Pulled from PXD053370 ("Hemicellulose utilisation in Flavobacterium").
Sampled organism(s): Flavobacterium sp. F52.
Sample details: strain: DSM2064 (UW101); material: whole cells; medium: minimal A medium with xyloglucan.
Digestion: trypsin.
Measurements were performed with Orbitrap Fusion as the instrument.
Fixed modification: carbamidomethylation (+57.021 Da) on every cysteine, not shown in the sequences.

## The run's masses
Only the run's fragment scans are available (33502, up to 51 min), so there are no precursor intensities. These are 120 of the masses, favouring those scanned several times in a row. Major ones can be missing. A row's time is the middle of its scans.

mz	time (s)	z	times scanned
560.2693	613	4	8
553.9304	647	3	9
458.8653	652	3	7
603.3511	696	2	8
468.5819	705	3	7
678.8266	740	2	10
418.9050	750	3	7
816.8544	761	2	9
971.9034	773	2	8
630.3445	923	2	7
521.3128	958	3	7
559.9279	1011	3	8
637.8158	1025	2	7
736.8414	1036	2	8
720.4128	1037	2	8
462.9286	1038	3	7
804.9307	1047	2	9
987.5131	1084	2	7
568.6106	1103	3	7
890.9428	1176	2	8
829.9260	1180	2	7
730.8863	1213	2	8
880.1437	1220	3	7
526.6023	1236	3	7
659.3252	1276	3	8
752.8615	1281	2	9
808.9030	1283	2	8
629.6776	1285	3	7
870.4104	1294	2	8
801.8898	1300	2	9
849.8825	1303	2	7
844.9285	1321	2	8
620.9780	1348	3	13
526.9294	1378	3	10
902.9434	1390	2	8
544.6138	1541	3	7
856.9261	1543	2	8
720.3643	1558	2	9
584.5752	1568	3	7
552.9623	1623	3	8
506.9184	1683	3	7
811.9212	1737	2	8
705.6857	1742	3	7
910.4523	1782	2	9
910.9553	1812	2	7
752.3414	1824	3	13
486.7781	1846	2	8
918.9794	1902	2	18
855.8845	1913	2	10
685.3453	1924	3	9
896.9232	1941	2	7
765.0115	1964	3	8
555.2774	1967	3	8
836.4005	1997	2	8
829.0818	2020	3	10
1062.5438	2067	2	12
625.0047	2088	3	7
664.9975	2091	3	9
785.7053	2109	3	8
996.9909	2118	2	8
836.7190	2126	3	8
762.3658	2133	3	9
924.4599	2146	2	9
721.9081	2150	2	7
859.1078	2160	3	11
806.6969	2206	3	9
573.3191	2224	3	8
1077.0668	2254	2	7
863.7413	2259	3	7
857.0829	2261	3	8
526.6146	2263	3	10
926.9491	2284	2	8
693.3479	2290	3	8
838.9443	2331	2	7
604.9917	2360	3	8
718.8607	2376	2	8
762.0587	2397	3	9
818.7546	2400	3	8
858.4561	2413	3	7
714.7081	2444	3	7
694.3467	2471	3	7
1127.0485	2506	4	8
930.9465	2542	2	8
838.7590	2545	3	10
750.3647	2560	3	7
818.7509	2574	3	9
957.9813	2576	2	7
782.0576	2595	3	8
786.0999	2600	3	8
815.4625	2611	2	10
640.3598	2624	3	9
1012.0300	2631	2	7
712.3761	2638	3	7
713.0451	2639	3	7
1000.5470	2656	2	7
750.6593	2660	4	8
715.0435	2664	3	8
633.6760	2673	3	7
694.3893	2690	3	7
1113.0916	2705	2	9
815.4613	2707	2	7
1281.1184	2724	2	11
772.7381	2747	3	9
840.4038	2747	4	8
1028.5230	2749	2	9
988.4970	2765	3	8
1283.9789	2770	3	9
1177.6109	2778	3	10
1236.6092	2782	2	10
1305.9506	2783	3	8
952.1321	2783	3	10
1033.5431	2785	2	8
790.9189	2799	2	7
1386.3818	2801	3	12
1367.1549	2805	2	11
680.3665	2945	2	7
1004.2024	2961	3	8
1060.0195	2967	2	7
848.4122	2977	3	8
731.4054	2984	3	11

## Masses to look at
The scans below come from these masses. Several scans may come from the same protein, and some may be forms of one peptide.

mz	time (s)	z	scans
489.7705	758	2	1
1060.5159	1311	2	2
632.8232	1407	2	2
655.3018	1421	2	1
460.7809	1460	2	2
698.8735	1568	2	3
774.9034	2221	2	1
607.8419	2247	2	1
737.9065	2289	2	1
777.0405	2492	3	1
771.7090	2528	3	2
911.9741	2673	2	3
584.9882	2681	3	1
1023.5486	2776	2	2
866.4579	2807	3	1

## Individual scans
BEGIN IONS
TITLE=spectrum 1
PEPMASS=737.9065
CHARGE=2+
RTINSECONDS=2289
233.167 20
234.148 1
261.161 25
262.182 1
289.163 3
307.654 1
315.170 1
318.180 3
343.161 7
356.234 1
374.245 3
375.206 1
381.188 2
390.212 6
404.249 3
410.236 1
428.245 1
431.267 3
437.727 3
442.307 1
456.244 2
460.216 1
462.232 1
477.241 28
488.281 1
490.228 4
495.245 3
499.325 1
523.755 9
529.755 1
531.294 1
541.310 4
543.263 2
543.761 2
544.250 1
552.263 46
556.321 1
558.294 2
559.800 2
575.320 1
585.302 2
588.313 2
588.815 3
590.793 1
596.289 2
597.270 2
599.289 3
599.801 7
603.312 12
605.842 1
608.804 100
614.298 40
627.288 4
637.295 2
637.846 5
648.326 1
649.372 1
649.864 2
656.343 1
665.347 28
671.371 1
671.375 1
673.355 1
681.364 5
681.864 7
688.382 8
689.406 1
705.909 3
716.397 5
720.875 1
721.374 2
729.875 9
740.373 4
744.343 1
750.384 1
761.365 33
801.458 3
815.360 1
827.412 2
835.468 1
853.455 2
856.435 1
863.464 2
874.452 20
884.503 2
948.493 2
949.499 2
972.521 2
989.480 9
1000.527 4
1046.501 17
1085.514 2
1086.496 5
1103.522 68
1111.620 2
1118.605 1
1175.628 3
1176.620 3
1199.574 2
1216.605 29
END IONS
Ion assignments:
- 234.148: y2 +SK
- 404.249: y4 +GI
- 541.310: y5 +H
- 688.382: y6 +F
- 801.458: y7 +L
- 948.493: y8 +M[Oxidation]
- 531.294: y9++ +L
- 1118.605: y10 +G
- 559.800: y10++
- 1175.628: y11 +G
- 588.313: y11++
- 637.846: y12++ +V
- 681.364: y13++ +S
- 1111.620: y11-CH4SO
- 656.343: b7-H2O
- 705.909: p-CH4SO++
- 588.815: y11++ isotope
- 681.864: y13++ isotope
ID: ISVGGLM[Oxidation]LFHGISK - 90%
Likely co-fragmented peptide: FLIGGDLFHSTNR (2+, m/z 738.88): b2 261.161, y2 289.163, b3 374.245, y3 390.212, b4 431.267, y4 477.241, b6 603.312, y5 614.298, b7 716.397, y6 761.365, b8 863.464, y7 874.452, y8 989.480, b9 1000.527, y9 1046.501, y10 1103.522, y11 1216.605

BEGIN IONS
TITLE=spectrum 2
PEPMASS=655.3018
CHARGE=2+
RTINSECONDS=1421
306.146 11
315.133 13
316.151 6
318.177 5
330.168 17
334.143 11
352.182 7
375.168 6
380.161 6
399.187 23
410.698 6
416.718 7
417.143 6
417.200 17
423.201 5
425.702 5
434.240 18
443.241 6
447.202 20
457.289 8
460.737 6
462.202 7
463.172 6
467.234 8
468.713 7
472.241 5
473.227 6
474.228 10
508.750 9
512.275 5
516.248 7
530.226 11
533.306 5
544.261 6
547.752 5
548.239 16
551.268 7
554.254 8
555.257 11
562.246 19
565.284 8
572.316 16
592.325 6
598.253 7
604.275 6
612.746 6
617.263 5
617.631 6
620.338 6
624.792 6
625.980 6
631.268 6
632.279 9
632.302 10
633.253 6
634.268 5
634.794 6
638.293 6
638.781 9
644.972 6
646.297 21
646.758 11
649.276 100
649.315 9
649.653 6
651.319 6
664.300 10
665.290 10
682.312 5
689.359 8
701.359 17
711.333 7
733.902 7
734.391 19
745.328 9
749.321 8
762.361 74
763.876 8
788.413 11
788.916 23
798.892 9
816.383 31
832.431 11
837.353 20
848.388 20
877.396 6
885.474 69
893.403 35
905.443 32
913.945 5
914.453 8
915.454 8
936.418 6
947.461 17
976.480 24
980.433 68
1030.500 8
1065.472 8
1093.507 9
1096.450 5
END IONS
Ion assignments:
- 318.177: y3 +NGK
- 562.246: y5 +DE
- 649.276: y6 +S
- 762.361: y7 +I
- 893.403: y8 +M
- 447.202: y8++
- 980.433: y9 +S
- 1093.507: y10 +L
- 330.168: b3 +TDL
- 417.200: b4 +S
- 548.239: b5 +M
- 631.268: y6-H2O
- 745.328: y7-NH3
- 399.187: b4-H2O
- 530.226: b5-H2O
- 646.297: p-H2O++
- 316.151: DLS internal
ID: TDLSMISDENGK - 99%

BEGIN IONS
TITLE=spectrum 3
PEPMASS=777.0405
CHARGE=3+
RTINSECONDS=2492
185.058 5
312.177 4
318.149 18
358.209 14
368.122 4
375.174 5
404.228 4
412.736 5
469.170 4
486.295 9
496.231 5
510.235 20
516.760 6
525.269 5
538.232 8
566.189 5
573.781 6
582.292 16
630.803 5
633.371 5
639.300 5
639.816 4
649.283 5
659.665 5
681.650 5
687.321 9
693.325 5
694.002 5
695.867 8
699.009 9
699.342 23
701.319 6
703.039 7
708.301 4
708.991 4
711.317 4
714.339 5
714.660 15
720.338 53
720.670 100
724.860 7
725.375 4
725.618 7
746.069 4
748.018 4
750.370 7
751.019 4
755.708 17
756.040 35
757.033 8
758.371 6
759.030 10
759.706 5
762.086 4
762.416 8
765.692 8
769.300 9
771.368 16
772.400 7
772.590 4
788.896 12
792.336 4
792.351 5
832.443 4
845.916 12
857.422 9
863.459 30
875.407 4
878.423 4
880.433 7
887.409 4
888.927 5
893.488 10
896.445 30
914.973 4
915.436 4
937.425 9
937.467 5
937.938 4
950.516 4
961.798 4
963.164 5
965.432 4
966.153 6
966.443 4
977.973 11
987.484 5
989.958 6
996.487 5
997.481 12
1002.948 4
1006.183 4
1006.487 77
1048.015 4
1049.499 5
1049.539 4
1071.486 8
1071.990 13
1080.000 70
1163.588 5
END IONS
Ion assignments:
- 358.209: y3 +PNK
- 486.295: y4 +K
- 633.371: y5 +F
- 762.416: y6 +E
- 863.459: y7 +T
- 1049.539: y8 +W
- 525.269: y8++
- 1163.588: y9 +N
- 582.292: y9++
- 695.867: y11++ +LN
- 788.896: y12++ +W
- 845.916: y13++ +N
- 896.445: y14++ +T
- 977.973: y15++ +Y
- 1006.487: y16++ +G
- 1080.000: y17++ +M[Oxidation]
- 720.338: y17+++
- 318.149: b3 +GIM[Oxidation]
- 375.174: b4 +G
- 538.232: b5 +Y
- 516.760: y8-NH3++
- 573.781: y9-NH3++
- 630.803: y10-NH3++
- 997.481: y16-H2O++
- 1071.486: y17-NH3++
- 875.407: b8-CH4SO
- 510.235: a5
- 755.708: p-CH4SO+++
- 771.368: p-NH3+++
- 469.170: M[Oxidation]GYT internal
- 720.670: y17+++ isotope
- 756.040: p-CH4SO+++ isotope
- 1071.990: y17-NH3++ isotope
ID: GIM[Oxidation]GYTNWLNNWTEFKPNK - 99%
Source protein: T9SS C-terminal target domain-containing protein (NU08_0578, A0A444W292, Flavobacterium anhuiense)

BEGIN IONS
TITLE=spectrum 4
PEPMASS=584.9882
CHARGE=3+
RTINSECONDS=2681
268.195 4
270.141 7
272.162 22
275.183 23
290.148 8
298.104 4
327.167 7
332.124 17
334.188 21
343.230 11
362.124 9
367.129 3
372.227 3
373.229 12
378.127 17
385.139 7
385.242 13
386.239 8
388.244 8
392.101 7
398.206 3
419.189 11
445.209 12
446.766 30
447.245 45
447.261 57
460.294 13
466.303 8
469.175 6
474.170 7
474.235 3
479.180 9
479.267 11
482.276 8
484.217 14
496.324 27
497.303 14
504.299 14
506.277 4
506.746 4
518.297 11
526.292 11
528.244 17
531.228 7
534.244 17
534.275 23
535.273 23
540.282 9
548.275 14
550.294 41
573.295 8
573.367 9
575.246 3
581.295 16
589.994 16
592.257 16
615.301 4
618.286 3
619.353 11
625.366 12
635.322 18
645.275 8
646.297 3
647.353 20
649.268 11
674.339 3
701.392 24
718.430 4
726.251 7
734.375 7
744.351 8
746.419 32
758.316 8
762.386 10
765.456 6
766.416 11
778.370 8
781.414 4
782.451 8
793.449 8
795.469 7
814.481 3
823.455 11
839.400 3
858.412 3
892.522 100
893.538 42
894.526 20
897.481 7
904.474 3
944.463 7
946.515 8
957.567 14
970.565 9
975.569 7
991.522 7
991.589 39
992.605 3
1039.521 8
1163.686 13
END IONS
Ion assignments:
- 496.324: y4
- 625.366: y5 +E
- 795.469: y7 +AV
- 892.522: y8 +P
- 446.766: y8++
- 991.589: y9 +V
- 378.127: b3 +DDF
- 592.257: b5 +LT
- 645.275: b6-H2O
- 744.351: b7-H2O
- 385.242: LTAV internal
- 647.353: PAVEHL internal
ID: DDFLTAVVPAVEHLVK - 90%

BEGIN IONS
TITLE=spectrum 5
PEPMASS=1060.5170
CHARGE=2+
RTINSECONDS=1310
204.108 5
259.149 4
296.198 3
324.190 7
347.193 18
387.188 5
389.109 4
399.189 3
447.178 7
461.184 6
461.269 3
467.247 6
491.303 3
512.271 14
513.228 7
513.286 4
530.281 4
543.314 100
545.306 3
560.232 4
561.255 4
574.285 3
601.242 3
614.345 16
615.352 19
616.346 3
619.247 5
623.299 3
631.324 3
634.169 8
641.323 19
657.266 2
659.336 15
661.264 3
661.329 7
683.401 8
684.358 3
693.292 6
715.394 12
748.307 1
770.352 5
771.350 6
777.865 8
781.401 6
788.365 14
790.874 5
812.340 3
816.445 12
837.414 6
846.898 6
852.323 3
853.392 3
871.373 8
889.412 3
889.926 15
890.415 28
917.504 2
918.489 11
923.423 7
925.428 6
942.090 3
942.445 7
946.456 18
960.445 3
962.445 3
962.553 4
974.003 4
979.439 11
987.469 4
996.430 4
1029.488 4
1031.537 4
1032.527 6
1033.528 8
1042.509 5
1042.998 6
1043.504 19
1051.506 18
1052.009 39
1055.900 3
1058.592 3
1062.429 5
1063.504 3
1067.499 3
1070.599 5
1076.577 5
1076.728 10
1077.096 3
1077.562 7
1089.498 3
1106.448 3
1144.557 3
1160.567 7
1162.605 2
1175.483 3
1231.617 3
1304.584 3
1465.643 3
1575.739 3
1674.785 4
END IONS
Ion assignments:
- 347.193: y3 +AEK
- 543.314: y5 +PV
- 614.345: y6 +A
- 715.394: y7 +T
- 816.445: y8 +T
- 917.504: y9 +T
- 1031.537: y10 +N
- 1160.567: y11 +E
- 1231.617: y12 +A
- 889.926: y17++
- 946.456: y18++ +I
- 530.281: b5
- 659.336: b6 +E
- 788.365: b7 +E
- 889.412: b8 +T
- 960.445: b9 +A
- 1089.498: b10 +E
- 1304.584: b12 +NT
- 1674.785: b16
- 987.469: y19-NH3++
- 324.190: b3-H2O
- 512.271: b5-H2O
- 641.323: b6-H2O
- 770.352: b7-H2O
- 942.445: b9-H2O
- 1051.506: p-H2O++
- 1052.009: p-NH3++
- 461.184: TEET internal
ID: EVISTEETAENTTTAPVAEK - 99%

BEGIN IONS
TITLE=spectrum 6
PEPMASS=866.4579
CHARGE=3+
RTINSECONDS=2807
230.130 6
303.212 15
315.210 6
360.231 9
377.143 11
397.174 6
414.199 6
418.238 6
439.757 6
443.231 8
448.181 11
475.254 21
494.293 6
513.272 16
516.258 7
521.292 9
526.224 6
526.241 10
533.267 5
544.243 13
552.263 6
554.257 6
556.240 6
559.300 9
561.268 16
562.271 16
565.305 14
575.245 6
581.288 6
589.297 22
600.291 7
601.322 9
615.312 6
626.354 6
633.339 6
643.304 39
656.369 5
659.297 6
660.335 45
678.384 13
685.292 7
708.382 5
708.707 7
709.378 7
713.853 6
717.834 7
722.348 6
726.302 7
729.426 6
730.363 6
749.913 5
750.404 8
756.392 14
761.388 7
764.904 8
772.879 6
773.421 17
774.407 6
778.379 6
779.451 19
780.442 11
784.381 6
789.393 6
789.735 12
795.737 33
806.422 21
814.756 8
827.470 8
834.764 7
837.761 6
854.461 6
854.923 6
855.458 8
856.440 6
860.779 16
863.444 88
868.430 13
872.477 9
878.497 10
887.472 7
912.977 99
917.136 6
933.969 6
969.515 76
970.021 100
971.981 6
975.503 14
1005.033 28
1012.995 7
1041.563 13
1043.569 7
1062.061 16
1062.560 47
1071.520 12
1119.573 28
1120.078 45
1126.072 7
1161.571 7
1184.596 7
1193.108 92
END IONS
Ion assignments:
- 303.212: y2 +KR
- 418.238: y3 +D
- 565.305: y4 +F
- 678.384: y5 +I
- 779.451: y6 +T
- 878.497: y7 +V
- 439.757: y7++
- 1041.563: y8 +Y
- 521.292: y8++
- 806.422: y13++
- 863.444: y14++ +N
- 912.977: y15++ +V
- 969.515: y16++ +L
- 1005.033: y17++ +A
- 1062.061: y18++ +N
- 1119.573: y19++ +D
- 1193.108: y20++ +F
- 795.737: y20+++
- 360.231: b3 +VIF
- 475.254: b4 +D
- 589.297: b5 +N
- 660.335: b6 +A
- 773.421: b7 +L
- 872.477: b8 +V
- 633.339: y10-H2O++
- 854.923: y14-NH3++
- 1184.596: y20-NH3++
- 643.304: b6-NH3
- 756.392: b7-NH3
- 854.461: b8-H2O
- 855.458: b8-NH3
- 860.779: p-NH3+++
- 377.143: FDN internal
- 414.199: DNAL internal
- 448.181: FDNA internal
- 970.021: y16++ isotope
- 1120.078: y19++ isotope
ID: VIFDNALVNNVDEIYVTIFDKR - 99%

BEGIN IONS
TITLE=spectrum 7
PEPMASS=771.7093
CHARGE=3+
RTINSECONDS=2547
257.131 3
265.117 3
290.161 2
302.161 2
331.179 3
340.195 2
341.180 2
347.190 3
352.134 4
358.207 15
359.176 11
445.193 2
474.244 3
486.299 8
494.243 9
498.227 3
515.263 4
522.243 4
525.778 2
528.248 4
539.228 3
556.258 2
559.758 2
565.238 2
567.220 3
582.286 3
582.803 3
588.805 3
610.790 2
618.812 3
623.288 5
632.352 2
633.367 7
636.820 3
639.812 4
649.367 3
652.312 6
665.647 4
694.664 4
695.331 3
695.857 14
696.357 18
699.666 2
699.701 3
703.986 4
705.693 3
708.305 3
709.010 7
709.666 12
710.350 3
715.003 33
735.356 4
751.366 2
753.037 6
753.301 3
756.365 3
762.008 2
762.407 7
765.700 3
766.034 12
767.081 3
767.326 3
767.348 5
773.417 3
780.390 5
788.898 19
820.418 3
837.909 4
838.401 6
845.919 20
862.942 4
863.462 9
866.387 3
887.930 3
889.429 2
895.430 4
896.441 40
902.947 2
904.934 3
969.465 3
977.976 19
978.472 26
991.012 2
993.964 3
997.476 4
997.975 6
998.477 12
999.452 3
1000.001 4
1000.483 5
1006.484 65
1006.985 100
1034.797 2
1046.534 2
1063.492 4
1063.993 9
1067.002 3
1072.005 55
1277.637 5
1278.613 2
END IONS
Against scan 3, this peptide measures about 15.99 Da lighter. Shared peaks include scan 3's y7, y9++, y11++, y12++, y13++, y14++, y15++ and y16++. Moved by the same mass, divided by the ion's charge: that scan's b4 to 359.176, b5 to 522.243, y17++ to 1072.005, y17+++ to 715.003.
Ion assignments:
- 358.207: y3 +PNK
- 486.299: y4 +K
- 633.367: y5 +F
- 762.407: y6 +E
- 863.462: y7 +T
- 582.286: y9++ +NW
- 1277.637: y10 +N
- 695.857: y11++ +L
- 788.898: y12++ +W
- 845.919: y13++ +N
- 896.441: y14++ +T
- 977.976: y15++ +Y
- 1006.484: y16++ +G
- 1072.005: y17++ +M
- 715.003: y17+++
- 359.176: b4
- 522.243: b5 +Y
- 623.288: b6 +T
- 978.472: b16++
- 340.195: y3-H2O
- 341.180: y3-NH3
- 780.390: y12-NH3++
- 887.930: y14-NH3++
- 997.476: y16-H2O++
- 997.975: y16-NH3++
- 1063.492: y17-NH3++
- 969.465: b16-H2O++
- 331.179: a4
- 494.243: a5
- 765.700: p-H2O+++
- 766.034: p-NH3+++
- 265.117: YT internal
- 352.134: MGY internal
- 515.263: TNWL internal
- 565.238: YTNW internal
- 696.357: y11++ isotope
- 998.477: y16-NH3++ isotope
- 1006.985: y16++ isotope
- 1063.993: y17-NH3++ isotope
ID: GIMGYTNWLNNWTEFKPNK - 99%
Source protein: T9SS C-terminal target domain-containing protein (NU08_0578, A0A444W292, Flavobacterium anhuiense)

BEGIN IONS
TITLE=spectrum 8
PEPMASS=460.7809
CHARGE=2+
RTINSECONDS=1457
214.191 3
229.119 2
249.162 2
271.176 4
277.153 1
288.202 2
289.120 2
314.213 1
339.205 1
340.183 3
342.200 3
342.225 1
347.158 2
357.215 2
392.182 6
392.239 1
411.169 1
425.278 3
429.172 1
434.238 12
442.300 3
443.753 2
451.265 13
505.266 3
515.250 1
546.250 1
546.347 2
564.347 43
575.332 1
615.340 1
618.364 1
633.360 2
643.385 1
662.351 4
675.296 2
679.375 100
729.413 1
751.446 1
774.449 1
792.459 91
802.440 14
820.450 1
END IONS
Ion assignments:
- 288.202: y2 +LR
- 451.265: y3 +Y
- 564.347: y4 +I
- 679.375: y5 +D
- 792.459: y6 +L
- 357.215: b3 +KLD
- 633.360: b5 +IY
- 271.176: y2-NH3
- 434.238: y3-NH3
- 662.351: y5-NH3
- 774.449: y6-H2O
- 339.205: b3-H2O
- 340.183: b3-NH3
- 729.413: b6-NH3
- 214.191: a2
- 229.119: LD internal
- 277.153: IY internal
- 342.200: LDI internal
- 392.182: DIY internal
- 505.266: LDIY internal
ID: KLDIYLR - 99%
Source protein: TonB-dependent receptor, plug (NU08_1087, A0A444W353, Flavobacterium anhuiense)

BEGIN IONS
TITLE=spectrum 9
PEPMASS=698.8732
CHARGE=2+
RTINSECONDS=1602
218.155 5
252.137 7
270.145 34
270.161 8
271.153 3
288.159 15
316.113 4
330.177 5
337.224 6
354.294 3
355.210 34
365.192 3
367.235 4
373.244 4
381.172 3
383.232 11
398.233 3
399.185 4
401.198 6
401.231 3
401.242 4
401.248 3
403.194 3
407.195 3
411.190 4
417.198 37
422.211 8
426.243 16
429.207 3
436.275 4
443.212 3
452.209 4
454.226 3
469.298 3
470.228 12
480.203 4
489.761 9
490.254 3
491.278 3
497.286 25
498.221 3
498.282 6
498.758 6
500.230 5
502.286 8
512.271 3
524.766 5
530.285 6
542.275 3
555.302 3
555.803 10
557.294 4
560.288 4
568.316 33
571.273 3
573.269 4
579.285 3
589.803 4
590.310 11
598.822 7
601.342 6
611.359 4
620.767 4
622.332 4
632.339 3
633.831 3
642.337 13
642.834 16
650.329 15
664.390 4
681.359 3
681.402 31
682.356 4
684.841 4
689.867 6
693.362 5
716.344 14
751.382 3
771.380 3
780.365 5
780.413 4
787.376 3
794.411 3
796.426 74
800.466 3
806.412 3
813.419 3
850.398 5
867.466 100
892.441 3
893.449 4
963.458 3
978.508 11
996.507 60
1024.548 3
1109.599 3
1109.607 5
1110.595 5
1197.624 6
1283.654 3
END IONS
Ion assignments:
- 355.210: y3 +HAK
- 426.243: y4 +A
- 497.286: y5 +A
- 568.316: y6 +A
- 681.402: y7 +L
- 796.426: y8 +D
- 867.466: y9 +A
- 996.507: y10 +E
- 498.758: y10++
- 1109.599: y11 +L
- 555.302: y11++
- 598.822: y12++ +S
- 1283.654: y13 +S
- 642.337: y13++
- 288.159: b3 +ISS
- 401.242: b4 +L
- 530.285: b5 +E
- 716.344: b7 +AD
- 590.310: b12++
- 664.390: y7-NH3
- 978.508: y10-H2O
- 489.761: y10-H2O++
- 490.254: y10-NH3++
- 589.803: y12-H2O++
- 633.831: y13-NH3++
- 270.145: b3-H2O
- 383.232: b4-H2O
- 512.271: b5-H2O
- 1024.548: b11-H2O
- 373.244: a4
- 502.286: a5
- 689.867: p-H2O++
- 316.113: EAD internal
- 417.198: SSLE internal
- 642.834: y13++ isotope
ID: ISSLEADLAAAHAK - 99%

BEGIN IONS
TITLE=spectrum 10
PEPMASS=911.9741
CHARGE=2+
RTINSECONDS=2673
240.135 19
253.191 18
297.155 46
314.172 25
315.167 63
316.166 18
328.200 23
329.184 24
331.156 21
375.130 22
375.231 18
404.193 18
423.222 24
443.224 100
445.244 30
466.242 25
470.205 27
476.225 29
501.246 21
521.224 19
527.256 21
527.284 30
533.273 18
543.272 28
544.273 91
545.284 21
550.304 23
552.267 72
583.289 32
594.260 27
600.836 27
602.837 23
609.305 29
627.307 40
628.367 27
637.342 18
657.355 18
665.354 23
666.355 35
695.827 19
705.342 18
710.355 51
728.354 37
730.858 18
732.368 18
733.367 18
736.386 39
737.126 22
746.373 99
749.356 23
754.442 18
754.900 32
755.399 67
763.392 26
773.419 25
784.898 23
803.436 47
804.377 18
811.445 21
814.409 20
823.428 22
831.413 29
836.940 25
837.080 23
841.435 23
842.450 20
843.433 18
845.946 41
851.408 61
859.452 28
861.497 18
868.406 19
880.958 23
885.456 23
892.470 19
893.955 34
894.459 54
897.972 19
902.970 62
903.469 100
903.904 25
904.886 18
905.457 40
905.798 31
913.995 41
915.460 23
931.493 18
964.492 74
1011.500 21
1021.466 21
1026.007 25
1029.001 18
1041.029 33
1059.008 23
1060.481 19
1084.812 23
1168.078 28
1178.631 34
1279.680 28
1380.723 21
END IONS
Ion assignments:
- 423.222: y3 +EFK
- 552.267: y4 +E
- 665.354: y5 +I
- 736.386: y6 +A
- 851.408: y7 +D
- 964.492: y8 +L
- 1178.631: y10 +TL
- 1279.680: y11 +T
- 1380.723: y12 +T
- 754.900: y13++ +Q
- 811.445: y14++ +L
- 315.167: b3 +NSL
- 443.224: b4 +Q
- 544.273: b5 +T
- 746.373: b7 +TT
- 859.452: b8 +L
- 845.946: y15-H2O++
- 297.155: b3-H2O
- 527.256: b5-NH3
- 627.307: b6-H2O
- 728.354: b7-H2O
- 841.435: b8-H2O
- 902.970: p-H2O++
- 903.469: p-NH3++
- 314.172: AIE internal
- 329.184: SLQ internal
ID: NSLQTTTLLDAIEEFK - 99%
Source protein: Sulfate adenylyltransferase subunit 2 (cysD, A0A1G5AV49, Flavobacterium anhuiense)

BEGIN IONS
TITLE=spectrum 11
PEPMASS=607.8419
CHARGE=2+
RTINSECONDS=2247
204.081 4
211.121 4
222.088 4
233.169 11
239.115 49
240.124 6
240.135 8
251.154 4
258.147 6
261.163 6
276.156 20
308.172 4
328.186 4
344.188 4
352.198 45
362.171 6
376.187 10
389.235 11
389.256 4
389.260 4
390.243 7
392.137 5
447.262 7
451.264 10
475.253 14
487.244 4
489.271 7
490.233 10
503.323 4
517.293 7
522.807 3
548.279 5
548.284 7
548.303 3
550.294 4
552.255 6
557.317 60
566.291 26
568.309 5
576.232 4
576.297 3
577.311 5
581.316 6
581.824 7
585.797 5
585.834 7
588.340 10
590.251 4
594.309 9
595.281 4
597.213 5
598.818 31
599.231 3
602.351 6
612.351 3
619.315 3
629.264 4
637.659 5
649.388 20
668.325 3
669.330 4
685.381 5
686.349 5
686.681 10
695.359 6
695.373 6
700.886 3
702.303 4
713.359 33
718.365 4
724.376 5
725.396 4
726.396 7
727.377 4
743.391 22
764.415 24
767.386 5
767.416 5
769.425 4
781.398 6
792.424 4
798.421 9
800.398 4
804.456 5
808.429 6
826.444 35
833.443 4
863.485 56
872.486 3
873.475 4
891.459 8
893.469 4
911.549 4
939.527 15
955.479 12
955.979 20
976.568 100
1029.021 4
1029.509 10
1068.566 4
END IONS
Ion assignments:
- 276.156: y2 +EK
- 389.235: y3 +L
- 649.388: y5 +FL
- 764.415: y6 +D
- 863.485: y7 +V
- 976.568: y8 +L
- 557.317: y9++ +H
- 239.115: b2 +TH
- 352.198: b3 +L
- 451.264: b4 +V
- 566.291: b5 +D
- 713.359: b6 +F
- 826.444: b7 +L
- 939.527: b8 +L
- 1068.566: b9 +E
- 258.147: y2-H2O
- 548.284: b5-H2O
- 808.429: b7-H2O
- 211.121: a2
- 328.186: LVD internal
- 362.171: VDF internal
- 376.187: DFL internal
- 475.253: LVDF internal
- 489.271: DFLL internal
ID: THLVDFLLEK - 98%
Source protein: DUF1343 domain-containing protein (BWK62_07885, A0A246GAM0, Flavobacterium columnare)

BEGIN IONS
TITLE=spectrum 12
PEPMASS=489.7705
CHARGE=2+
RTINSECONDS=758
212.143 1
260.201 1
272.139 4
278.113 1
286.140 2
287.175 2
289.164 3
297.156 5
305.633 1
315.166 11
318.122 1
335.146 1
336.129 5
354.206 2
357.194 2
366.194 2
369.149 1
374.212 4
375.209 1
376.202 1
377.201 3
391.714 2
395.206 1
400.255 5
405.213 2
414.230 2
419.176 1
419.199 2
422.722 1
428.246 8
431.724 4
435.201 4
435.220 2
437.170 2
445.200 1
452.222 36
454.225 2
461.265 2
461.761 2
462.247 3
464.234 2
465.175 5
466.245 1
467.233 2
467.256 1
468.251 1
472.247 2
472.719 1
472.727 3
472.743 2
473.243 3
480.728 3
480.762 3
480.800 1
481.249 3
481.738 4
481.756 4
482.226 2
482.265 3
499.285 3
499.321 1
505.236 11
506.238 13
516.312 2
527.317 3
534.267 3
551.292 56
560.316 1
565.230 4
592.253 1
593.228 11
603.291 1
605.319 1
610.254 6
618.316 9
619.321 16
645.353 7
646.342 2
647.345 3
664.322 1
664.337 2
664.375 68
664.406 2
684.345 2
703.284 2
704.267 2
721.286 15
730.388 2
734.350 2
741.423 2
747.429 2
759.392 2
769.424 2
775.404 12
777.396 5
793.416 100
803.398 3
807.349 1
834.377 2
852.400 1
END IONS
Ion assignments:
- 289.164: y2 +NR
- 452.222: y3 +Y
- 551.292: y4 +V
- 664.375: y5 +L
- 793.416: y6 +E
- 461.265: y7++ +K
- 315.166: b3 +GKE
- 428.246: b4 +L
- 527.317: b5 +V
- 272.139: y2-NH3
- 435.201: y3-NH3
- 534.267: y4-NH3
- 647.345: y5-NH3
- 775.404: y6-H2O
- 297.156: b3-H2O
- 287.175: a3
- 400.255: a4
- 499.321: a5
- 480.762: p-H2O++
- 278.113: YN internal
ID: GKELVYNR - 99%

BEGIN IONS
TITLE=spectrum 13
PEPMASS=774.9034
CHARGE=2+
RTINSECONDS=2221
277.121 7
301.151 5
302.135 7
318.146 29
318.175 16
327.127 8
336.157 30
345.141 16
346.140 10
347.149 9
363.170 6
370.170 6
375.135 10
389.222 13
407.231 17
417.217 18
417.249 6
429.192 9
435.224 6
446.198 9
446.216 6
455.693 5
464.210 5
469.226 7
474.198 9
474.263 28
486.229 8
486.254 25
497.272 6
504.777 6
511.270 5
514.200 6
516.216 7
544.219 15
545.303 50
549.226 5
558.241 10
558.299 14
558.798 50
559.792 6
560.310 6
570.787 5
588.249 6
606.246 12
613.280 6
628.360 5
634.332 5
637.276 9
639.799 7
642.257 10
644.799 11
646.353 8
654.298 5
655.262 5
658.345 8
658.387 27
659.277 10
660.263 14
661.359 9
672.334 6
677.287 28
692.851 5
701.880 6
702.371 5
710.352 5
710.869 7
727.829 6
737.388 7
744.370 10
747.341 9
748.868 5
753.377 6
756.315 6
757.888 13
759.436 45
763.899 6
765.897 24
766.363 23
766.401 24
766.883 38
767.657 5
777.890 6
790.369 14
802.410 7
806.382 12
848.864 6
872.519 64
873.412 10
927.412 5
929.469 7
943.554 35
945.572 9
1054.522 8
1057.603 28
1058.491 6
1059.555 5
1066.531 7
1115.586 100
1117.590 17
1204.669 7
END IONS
Ion assignments:
- 318.175: y3 +GNK
- 417.249: y4 +V
- 474.263: y5 +G
- 545.303: y6 +A
- 658.387: y7 +L
- 759.436: y8 +T
- 872.519: y9 +L
- 943.554: y10 +A
- 1057.603: y11 +N
- 1204.669: y12 +F
- 710.869: y14++ +DT
- 345.141: b4
- 606.246: b6 +FN
- 677.287: b7 +A
- 790.369: b8 +L
- 301.151: y3-NH3
- 701.880: y14-H2O++
- 702.371: y14-NH3++
- 737.388: y15-H2O++
- 327.127: b4-H2O
- 474.198: b5-H2O
- 588.249: b6-H2O
- 659.277: b7-H2O
- 660.263: b7-NH3
- 873.412: b9-H2O
- 765.897: p-H2O++
- 766.401: p-NH3++
ID: GADTFNALTLAGVGNK - 75% or GADTFNALTIAGVGNK - 25%
Source protein: T9SS C-terminal target domain-containing protein (NU08_0578, A0A444W292, Flavobacterium anhuiense)
Likely co-fragmented peptide: YATVPIVNMESAVR (2+, m/z 775.40): b3 336.157, b4 435.224, y7 806.382, y10 1115.586

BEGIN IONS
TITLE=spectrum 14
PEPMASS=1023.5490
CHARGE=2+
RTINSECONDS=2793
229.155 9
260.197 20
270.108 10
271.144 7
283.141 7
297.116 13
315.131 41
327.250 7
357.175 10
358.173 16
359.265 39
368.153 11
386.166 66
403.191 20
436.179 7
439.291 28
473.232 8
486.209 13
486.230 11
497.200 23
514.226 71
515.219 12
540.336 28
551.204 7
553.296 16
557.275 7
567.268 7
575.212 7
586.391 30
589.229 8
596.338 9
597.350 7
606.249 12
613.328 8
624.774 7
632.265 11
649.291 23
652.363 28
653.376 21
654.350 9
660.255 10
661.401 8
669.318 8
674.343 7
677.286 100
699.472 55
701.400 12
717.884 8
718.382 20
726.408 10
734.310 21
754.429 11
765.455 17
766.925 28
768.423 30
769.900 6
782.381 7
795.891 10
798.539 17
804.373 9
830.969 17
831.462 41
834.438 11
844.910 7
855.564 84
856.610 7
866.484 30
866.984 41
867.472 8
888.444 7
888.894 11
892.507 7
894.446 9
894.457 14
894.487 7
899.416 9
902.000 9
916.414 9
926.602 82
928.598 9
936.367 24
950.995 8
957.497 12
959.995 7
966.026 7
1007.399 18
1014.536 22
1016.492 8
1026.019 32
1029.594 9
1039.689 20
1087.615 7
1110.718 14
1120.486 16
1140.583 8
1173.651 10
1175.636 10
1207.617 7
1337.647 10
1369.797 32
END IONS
Ion assignments:
- 260.197: y2 +LK
- 359.265: y3 +V
- 586.391: y5 +NI
- 699.472: y6 +I
- 798.539: y7 +V
- 855.564: y8 +G
- 926.602: y9 +A
- 1039.689: y10 +I
- 1110.718: y11 +A
- 1369.797: y14 +GSD
- 766.925: y15++ +Y
- 830.969: y16++ +Q
- 866.484: y17++ +A
- 902.000: y18++ +A
- 966.026: y20++ +GA
- 315.131: b4
- 386.166: b5 +A
- 514.226: b6 +Q
- 677.286: b7 +Y
- 734.310: b8 +G
- 936.367: b10 +SD
- 1007.399: b11 +A
- 1120.486: b12 +I
- 297.116: b4-H2O
- 368.153: b5-H2O
- 497.200: b6-NH3
- 660.255: b7-NH3
- 358.173: a5
- 486.230: a6
- 649.291: a7
- 1014.536: p-H2O++
- 436.179: QYGS internal
- 866.984: y17++ isotope
ID: DGAAAQYGSDAIAGVINIVLK - 99%
Source protein: TonB-dependent receptor, plug (NU08_1087, A0A444W353, Flavobacterium anhuiense)

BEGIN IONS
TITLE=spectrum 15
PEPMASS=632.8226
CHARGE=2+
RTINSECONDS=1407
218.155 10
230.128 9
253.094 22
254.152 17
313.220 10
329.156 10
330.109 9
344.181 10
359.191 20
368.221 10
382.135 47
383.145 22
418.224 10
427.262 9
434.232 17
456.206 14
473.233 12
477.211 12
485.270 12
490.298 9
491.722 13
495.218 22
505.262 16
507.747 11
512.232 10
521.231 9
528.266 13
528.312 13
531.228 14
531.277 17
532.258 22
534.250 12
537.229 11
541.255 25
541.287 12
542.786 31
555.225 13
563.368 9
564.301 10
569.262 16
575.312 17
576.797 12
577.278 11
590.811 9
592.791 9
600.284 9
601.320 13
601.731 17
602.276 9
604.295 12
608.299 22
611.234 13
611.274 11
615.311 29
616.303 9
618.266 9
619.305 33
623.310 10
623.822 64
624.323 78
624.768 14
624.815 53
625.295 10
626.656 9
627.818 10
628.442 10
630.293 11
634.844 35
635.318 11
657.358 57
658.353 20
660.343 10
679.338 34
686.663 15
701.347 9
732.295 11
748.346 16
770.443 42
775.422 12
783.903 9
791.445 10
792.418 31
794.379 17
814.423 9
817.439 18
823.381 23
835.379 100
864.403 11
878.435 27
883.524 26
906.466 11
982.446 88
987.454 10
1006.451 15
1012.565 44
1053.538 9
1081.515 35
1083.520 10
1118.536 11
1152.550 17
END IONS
Ion assignments:
- 359.191: y3 +PDK
- 473.233: y4 +N
- 657.358: y6 +AI
- 770.443: y7 +I
- 883.524: y8 +I
- 1012.565: y9 +E
- 575.312: y10++ +H
- 253.094: b2 +DH
- 382.135: b3 +E
- 495.218: b4 +I
- 608.299: b5 +I
- 679.338: b6 +A
- 792.418: b7 +I
- 906.466: b8 +N
- 1118.536: b10 +PD
- 456.206: y4-NH3
- 477.211: b4-H2O
- 623.822: p-H2O++
- 624.323: p-NH3++
ID: DHEIIAINPDK - 90%
Likely co-fragmented peptide: IAVFSENADTAK (2+, m/z 633.32): y5 505.262, y6 619.305, y7 748.346, y8 835.379, y9 982.446, y10 1081.515, y11 1152.550

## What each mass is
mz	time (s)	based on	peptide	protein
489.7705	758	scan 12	GKELVYNR	-
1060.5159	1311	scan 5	EVISTEETAENTTTAPVAEK	-
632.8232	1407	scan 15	DHEIIAINPDK	-
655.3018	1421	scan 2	TDLSMISDENGK	-
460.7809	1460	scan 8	KLDIYLR	TonB-dependent receptor, plug (A0A444W353)
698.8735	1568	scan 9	ISSLEADLAAAHAK	-
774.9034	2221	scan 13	GADTFNALTLAGVGNK (I or L uncertain)	T9SS C-terminal target domain-containing protein (A0A444W292)
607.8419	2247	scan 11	THLVDFLLEK	DUF1343 domain-containing protein (A0A246GAM0)
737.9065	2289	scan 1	ISVGGLM[Oxidation]LFHGISK	-
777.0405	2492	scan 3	GIM[Oxidation]GYTNWLNNWTEFKPNK	T9SS C-terminal target domain-containing protein (A0A444W292)
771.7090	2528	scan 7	GIMGYTNWLNNWTEFKPNK	T9SS C-terminal target domain-containing protein (A0A444W292)
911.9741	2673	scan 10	NSLQTTTLLDAIEEFK	cysD
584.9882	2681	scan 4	DDFLTAVVPAVEHLVK	-
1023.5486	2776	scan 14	DGAAAQYGSDAIAGVINIVLK	TonB-dependent receptor, plug (A0A444W353)
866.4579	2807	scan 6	VIFDNALVNNVDEIYVTIFDKR	-

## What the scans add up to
- Scans 3, 7 and 13: 2 peptides of T9SS C-terminal target domain-containing protein (NU08_0578, A0A444W292, Flavobacterium anhuiense). These scans cover residues 24-42 and 189-204 of its 430 residues.
- Scans 8 and 14: 2 peptides of TonB-dependent receptor, plug (NU08_1087, A0A444W353, Flavobacterium anhuiense). These scans cover residues 157-177 and 826-832 of its 948 residues.